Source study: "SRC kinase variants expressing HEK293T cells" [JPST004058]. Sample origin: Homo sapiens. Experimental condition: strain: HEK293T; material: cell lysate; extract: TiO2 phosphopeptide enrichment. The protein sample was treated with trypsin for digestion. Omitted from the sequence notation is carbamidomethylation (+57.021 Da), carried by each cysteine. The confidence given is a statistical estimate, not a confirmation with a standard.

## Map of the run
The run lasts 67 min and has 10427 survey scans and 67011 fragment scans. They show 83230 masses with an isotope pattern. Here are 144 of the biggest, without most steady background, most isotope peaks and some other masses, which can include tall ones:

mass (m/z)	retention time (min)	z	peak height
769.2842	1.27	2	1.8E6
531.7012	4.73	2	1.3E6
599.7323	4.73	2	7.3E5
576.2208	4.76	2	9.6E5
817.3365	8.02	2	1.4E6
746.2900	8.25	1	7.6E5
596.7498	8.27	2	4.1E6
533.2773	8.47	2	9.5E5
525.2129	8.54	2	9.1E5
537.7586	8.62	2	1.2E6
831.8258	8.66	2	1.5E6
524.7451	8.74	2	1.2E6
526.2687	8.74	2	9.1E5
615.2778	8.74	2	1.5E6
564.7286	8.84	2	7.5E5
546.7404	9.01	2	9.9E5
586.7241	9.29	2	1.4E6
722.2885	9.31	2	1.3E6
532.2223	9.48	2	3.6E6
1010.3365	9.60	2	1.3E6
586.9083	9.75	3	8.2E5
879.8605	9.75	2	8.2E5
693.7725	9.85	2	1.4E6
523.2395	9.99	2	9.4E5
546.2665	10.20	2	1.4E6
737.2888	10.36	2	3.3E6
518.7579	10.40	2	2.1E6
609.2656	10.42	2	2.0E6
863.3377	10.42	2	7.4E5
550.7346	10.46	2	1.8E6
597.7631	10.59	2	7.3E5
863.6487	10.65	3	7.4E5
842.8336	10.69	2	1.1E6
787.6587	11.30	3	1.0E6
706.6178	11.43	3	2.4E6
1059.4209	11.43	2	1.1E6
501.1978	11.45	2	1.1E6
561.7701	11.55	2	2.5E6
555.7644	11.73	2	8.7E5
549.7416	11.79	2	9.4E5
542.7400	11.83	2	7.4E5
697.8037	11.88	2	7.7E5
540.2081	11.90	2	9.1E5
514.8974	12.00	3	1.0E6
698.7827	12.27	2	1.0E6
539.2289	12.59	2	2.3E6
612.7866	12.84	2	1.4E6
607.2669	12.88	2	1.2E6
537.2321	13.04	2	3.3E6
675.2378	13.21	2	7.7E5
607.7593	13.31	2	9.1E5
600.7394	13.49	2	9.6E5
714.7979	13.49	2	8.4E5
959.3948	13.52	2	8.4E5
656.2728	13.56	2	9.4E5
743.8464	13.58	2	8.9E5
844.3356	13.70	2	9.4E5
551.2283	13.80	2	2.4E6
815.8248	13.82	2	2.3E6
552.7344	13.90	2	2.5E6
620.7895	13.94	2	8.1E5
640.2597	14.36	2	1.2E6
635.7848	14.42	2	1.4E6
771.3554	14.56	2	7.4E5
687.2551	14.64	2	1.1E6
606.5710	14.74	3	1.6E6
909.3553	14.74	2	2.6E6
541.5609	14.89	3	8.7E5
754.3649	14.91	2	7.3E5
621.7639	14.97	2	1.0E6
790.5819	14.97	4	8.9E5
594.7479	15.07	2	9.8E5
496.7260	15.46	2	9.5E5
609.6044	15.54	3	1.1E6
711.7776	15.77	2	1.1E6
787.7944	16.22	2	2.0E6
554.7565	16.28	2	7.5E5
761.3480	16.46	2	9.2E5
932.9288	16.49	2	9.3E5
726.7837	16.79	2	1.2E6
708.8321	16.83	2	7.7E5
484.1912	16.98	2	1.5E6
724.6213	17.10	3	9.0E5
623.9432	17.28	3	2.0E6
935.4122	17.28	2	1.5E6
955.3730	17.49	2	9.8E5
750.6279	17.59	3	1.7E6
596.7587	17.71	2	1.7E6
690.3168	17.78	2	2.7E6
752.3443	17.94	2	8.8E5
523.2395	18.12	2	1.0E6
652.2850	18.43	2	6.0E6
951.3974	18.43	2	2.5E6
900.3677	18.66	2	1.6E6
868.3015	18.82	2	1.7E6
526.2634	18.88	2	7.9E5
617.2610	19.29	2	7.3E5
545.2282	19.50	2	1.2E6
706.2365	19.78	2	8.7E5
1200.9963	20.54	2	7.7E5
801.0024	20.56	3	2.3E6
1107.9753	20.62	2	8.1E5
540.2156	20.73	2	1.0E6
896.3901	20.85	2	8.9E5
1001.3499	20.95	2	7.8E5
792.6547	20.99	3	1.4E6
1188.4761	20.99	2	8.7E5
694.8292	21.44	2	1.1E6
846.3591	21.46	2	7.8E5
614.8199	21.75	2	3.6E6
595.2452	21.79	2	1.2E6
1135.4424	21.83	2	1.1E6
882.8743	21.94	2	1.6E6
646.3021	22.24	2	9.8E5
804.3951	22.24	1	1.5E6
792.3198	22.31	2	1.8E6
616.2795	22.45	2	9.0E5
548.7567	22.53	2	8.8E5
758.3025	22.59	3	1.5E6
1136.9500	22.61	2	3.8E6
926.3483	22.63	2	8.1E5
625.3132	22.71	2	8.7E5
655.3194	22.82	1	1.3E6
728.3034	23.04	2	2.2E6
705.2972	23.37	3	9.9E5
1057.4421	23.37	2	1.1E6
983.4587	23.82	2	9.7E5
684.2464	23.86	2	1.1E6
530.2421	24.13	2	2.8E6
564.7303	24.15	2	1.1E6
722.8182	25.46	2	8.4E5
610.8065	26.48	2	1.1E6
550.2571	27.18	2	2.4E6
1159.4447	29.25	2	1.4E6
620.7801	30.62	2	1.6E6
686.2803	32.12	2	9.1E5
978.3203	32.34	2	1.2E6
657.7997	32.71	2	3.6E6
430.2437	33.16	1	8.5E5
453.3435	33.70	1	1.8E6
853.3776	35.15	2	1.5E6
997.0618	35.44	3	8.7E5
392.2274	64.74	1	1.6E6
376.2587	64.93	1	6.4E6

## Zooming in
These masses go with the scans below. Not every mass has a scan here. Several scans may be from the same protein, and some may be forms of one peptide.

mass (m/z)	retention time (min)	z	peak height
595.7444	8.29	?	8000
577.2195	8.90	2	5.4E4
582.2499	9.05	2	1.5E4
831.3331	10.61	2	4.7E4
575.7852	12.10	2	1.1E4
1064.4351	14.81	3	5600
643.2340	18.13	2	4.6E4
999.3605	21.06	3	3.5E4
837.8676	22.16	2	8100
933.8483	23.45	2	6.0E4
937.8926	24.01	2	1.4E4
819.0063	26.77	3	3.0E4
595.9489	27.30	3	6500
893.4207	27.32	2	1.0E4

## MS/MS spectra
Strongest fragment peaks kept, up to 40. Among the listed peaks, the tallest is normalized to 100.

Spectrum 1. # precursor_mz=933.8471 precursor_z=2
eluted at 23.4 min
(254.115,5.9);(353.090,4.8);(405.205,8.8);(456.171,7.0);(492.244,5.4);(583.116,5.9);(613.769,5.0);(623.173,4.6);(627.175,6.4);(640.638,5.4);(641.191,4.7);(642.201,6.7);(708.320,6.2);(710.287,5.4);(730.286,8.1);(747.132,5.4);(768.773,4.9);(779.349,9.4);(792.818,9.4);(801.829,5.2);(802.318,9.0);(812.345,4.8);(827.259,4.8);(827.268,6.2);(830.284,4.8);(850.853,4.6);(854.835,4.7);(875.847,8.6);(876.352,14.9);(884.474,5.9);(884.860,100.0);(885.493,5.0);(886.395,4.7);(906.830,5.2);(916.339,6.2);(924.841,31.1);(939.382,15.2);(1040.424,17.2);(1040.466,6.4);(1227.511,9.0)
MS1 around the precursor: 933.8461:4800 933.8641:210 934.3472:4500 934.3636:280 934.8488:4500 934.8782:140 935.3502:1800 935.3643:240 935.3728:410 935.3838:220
Best match: SPSS(ph)DSWTCADTSTER
Estimated confidence: less likely
Alternative assignments: SPS(ph)SDSWTCADTSTER (less likely); S(ph)PSSDSWTCADTSTER (less likely); SPSSDS(ph)WTCADTSTER (less likely)
Source protein: ADP-ribosylation factor GTPase-activating protein 1 (ARFGAP1, Q8N6T3)
Peak annotations for the first candidate: 254.115 is b3-H2O, 405.205 is y3, 456.171 is b5-H3PO4, 492.244 is y4, 613.769 is y10++, 623.173 is b6-H2O, 641.191 is b6, 708.320 is y6, 779.349 is y7, 792.818 is y14-H3PO4++, 827.259 is b7, 884.860 is prec-H3PO4++, 924.841 is prec-H2O++, 939.382 is y8, 1040.424 is y9

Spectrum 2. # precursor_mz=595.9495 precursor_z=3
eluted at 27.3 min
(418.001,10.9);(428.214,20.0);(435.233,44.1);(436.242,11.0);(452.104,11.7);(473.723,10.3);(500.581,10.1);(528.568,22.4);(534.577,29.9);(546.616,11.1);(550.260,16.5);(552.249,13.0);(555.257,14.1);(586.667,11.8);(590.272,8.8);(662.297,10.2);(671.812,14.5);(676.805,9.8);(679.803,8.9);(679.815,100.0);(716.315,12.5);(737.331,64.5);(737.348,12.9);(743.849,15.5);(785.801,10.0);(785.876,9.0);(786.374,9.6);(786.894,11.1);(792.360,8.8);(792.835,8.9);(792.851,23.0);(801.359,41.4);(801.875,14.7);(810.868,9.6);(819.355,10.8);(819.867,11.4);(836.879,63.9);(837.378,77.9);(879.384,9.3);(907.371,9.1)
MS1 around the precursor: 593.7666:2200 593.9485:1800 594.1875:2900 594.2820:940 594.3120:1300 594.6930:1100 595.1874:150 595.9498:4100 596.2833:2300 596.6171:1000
Best match: LAQDPY(ph)RLAQDPYR
Estimated confidence: highly likely
Alternative assignments: none found
Source protein: Protein SON (SON, P18583)
Peak annotations: 428.214 is b4, 435.233 is y3, 534.577 is y12+++, 550.260 is y4, 590.272 is prec-NH3+++, 679.815 is y10++, 716.315 is b12-NH3++, 737.331 is y11++, 792.360 is y12-H2O++, 792.851 is y12-NH3++, 801.359 is y12++, 836.879 is y13++, 837.378 is y13++ M+1, 907.371 is b7-NH3

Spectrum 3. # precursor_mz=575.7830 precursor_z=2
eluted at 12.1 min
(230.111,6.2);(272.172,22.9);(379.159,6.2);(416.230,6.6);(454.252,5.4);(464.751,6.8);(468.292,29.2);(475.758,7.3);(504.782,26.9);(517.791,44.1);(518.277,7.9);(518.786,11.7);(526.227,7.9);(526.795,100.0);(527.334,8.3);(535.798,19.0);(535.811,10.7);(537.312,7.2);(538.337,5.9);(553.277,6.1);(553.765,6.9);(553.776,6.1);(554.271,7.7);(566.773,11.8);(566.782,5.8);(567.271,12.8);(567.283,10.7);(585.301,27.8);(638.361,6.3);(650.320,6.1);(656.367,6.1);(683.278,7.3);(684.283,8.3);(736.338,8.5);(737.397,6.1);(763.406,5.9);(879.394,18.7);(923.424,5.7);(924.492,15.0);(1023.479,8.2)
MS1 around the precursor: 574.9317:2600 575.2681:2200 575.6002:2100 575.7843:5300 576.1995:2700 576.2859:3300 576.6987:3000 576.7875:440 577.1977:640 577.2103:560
Best match: KGTQTS(ph)PVPR
Estimated confidence: highly likely
Alternative assignments: none found
Source protein: Zinc finger protein 423 (ZNF423, Q2M1K9)
Peak annotations: 272.172 is y2, 468.292 is y4, 526.795 is prec-H3PO4++, 537.312 is y5-H3PO4, 566.782 is prec-H2O++, 567.271 is prec-NH3++, 585.301 is b6-H3PO4, 638.361 is y6-H3PO4, 683.278 is b6, 736.338 is y6, 879.394 is b8, 924.492 is y9-H3PO4

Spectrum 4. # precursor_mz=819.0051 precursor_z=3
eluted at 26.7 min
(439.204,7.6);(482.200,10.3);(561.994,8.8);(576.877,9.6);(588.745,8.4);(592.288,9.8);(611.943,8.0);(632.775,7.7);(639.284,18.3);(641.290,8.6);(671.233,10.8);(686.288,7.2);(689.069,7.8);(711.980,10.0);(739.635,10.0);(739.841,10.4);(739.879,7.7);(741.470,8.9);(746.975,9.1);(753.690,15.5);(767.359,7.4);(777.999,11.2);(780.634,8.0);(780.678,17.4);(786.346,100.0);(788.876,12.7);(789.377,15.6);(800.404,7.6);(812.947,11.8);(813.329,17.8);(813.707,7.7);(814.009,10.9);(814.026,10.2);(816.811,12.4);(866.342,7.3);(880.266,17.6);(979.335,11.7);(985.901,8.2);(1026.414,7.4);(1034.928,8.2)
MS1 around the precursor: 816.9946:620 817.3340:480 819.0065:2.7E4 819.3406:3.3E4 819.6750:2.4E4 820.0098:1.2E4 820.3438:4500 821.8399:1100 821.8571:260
Best match: unidentified

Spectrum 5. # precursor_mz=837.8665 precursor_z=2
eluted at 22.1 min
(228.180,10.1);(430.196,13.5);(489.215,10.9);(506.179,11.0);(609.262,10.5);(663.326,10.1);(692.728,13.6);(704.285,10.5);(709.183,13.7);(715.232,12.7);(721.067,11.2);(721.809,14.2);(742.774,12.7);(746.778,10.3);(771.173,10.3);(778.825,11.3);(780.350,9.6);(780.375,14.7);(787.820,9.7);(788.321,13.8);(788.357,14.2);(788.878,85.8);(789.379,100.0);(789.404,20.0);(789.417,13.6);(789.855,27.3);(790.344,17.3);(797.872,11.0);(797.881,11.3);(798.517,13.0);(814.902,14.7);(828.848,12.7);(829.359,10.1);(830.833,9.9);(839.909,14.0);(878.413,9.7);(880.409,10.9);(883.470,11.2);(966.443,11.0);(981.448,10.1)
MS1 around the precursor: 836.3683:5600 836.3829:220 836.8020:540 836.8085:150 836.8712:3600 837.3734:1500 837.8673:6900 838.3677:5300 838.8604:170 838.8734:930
Best match: RASSDLS(ph)IASSEEDK
Estimated confidence: less likely
Alternative assignments: RASS(ph)DLSIASSEEDK (less likely); RAS(ph)SDLSIASSEEDK (less likely)
Source protein: STE20-like serine/threonine-protein kinase (SLK, Q9H2G2), if the peptide is right
Peak annotations for the first candidate: 788.878 is prec-H3PO4++, 789.379 is prec-H3PO4++ M+1, 828.848 is prec-H2O++, 829.359 is prec-NH3++, 878.413 is y8, 883.470 is b9-H3PO4, 981.448 is b9

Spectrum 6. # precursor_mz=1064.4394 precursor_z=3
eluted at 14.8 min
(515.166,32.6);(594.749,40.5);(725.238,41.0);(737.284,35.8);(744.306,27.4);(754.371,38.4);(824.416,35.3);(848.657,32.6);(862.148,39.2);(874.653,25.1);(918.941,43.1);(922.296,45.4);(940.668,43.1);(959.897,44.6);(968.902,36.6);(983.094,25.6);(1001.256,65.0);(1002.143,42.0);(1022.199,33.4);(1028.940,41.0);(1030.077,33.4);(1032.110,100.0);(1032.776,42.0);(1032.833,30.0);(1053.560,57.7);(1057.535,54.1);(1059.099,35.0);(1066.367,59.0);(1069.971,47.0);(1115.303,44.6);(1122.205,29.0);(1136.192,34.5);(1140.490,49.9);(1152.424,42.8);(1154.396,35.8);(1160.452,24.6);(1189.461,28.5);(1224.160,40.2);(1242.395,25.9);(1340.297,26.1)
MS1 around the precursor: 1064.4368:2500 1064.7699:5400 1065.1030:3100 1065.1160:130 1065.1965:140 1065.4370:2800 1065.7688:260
Best match: unidentified

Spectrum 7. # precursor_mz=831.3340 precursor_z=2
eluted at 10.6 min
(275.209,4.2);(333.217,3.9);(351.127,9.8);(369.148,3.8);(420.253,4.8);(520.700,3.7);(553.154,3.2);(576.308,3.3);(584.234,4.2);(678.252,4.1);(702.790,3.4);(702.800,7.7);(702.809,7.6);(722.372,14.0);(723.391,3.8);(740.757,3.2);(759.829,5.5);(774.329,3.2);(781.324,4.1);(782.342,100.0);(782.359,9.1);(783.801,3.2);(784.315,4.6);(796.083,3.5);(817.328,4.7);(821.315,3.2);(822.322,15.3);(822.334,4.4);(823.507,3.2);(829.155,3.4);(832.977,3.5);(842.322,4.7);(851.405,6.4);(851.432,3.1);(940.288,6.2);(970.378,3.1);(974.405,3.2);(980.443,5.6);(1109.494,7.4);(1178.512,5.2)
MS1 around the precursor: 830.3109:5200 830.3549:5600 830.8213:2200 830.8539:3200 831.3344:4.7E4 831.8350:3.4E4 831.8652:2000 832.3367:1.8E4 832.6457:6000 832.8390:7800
Best match: ES(ph)KQECEAEASSVK
Estimated confidence: highly likely
Alternative assignments: none found
Source protein: Chromodomain-helicase-DNA-binding protein 7 (CHD7, Q9P2D1)
Peak annotations: 333.217 is y3, 420.253 is y4, 782.359 is prec-H3PO4++, 822.334 is prec-H2O++, 980.443 is y9, 1109.494 is y10

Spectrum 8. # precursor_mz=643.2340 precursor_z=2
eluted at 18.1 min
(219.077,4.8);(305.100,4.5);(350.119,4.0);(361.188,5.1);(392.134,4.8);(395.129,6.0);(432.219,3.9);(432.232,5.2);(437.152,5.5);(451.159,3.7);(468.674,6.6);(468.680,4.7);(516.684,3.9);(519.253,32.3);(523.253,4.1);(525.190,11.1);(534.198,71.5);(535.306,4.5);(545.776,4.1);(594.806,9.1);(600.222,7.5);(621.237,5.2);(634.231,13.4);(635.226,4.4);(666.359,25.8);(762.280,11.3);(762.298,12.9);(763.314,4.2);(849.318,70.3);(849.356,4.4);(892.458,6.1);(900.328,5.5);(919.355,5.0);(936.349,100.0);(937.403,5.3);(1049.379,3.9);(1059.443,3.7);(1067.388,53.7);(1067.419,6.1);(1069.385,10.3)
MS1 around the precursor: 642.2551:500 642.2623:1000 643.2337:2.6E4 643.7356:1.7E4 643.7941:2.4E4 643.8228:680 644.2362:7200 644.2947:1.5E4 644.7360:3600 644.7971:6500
Best match: SMMSSY(ph)SAADR
Estimated confidence: almost certain
Alternative assignments: none found
Source protein: Protein SON (SON, P18583)
Peak annotations: 219.077 is b2, 350.119 is b3, 361.188 is y3, 432.219 is y4, 437.152 is b4, 468.674 is y8++, 519.253 is y5, 525.190 is y9-H2O++, 534.198 is y9++, 634.231 is prec-H2O++, 762.280 is y6, 849.318 is y7, 936.349 is y8, 1049.379 is y9-H2O, 1067.388 is y9

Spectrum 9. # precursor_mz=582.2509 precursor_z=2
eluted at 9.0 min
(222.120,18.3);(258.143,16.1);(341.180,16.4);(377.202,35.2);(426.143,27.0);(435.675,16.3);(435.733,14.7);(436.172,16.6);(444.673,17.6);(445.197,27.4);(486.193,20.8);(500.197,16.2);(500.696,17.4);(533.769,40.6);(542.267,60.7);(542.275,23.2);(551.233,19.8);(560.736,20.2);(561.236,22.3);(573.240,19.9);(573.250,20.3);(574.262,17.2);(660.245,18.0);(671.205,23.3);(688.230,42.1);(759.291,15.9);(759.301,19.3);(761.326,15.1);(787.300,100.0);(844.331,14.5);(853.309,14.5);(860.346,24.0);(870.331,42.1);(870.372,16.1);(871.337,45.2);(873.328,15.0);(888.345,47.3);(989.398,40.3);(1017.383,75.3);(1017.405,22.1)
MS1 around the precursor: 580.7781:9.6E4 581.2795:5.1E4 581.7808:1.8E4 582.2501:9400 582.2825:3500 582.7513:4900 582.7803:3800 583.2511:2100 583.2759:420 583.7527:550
Best match: RCQY(ph)VTEK
Estimated confidence: almost certain
Alternative assignments: none found
Source protein: Fructose-bisphosphate aldolase A (ALDOA, P04075) (or a close relative)
Peak annotations: 258.143 is y2-H2O, 377.202 is y3, 435.675 is b6-H2O++, 444.673 is b6++, 445.197 is b3, 500.197 is b7-H2O++, 500.696 is b7-H2O++ M+1, 573.240 is prec-H2O++, 671.205 is b4-NH3, 688.230 is b4, 759.301 is a5, 787.300 is b5, 860.346 is a6, 870.331 is b6-H2O, 871.337 is b6-H2O M+1, 888.345 is b6, 1017.383 is b7

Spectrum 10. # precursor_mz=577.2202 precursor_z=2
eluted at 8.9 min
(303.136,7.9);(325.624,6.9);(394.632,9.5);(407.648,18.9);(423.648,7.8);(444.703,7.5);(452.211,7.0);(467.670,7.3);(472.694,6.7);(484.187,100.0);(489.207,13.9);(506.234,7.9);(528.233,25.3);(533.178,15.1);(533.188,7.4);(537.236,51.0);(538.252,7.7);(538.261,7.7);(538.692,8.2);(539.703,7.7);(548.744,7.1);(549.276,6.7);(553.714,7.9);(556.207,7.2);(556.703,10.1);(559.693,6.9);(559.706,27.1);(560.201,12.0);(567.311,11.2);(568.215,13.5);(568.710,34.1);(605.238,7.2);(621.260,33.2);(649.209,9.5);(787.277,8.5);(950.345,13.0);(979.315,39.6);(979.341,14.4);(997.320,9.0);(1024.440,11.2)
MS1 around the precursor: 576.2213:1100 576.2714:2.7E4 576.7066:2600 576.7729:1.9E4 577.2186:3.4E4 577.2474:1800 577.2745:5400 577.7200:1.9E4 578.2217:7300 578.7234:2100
Best match: GEYRDY(ph)DR
Estimated confidence: almost certain
Alternative assignments: none found
Source protein: Serrate RNA effector molecule homolog (SRRT, Q9BXP5)
Peak annotations: 423.648 is b6-H2O++, 484.187 is y6++, 489.207 is b4-NH3, 506.234 is b4, 528.233 is prec-H3PO4++, 533.178 is y3, 539.703 is y7-H2O++, 568.215 is prec-H2O++, 568.710 is prec-NH3++, 621.260 is b5, 787.277 is y5-NH3, 950.345 is y6-NH3, 979.315 is b7

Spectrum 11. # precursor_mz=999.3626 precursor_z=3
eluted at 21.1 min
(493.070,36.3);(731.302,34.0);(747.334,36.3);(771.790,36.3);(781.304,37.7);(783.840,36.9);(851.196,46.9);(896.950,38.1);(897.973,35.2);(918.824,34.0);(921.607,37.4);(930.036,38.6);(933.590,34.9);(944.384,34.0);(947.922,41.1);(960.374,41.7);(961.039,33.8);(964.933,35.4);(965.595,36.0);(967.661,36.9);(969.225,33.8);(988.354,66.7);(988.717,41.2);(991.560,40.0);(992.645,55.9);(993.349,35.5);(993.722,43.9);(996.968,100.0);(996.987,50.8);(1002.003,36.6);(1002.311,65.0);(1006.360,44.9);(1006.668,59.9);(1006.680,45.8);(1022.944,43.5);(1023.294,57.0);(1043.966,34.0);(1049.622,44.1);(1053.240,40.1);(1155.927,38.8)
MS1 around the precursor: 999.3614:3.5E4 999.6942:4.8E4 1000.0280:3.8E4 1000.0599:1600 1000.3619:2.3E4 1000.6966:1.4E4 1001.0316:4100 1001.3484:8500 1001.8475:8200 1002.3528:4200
Best match: no confident match

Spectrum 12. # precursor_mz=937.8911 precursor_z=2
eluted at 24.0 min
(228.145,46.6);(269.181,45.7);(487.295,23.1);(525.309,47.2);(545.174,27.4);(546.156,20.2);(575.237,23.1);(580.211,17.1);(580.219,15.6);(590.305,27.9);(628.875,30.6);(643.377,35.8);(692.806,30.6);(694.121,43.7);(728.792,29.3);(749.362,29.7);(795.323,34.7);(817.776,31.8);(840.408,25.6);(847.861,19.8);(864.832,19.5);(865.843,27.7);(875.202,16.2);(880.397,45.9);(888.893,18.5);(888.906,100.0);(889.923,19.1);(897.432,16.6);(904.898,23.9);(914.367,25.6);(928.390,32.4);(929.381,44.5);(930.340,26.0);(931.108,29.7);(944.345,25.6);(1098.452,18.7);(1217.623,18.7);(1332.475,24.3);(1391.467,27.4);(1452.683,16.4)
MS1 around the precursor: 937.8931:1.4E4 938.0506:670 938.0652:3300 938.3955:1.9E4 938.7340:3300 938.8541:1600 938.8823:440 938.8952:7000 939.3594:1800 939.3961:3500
Best match: unassigned

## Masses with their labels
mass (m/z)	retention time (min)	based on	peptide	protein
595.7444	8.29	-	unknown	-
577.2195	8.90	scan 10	GEYRDY(ph)DR	SRRT
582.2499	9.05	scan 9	RCQY(ph)VTEK	ALDOA (or a close relative)
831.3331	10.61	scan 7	ES(ph)KQECEAEASSVK	CHD7
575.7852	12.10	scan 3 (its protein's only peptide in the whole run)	KGTQTS(ph)PVPR	ZNF423 (rests on one peptide)
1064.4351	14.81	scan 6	unknown	-
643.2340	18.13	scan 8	SMMSSY(ph)SAADR	SON
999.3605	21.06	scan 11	unknown	-
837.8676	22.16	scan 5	RASSDLS(ph)IASSEEDK (only a guess)	SLK, if the peptide is right
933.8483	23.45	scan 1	SPSS(ph)DSWTCADTSTER (site uncertain)	ARFGAP1
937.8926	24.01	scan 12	unknown	-
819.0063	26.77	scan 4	unknown	-
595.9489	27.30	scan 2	LAQDPY(ph)RLAQDPYR	SON
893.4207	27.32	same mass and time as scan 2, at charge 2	LAQDPY(ph)RLAQDPYR	SON

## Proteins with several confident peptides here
- Scans 2 and 8: 2 peptides of Protein SON (SON, P18583). These scans cover residues 916-929 and 1091-1101 of its 2426 residues.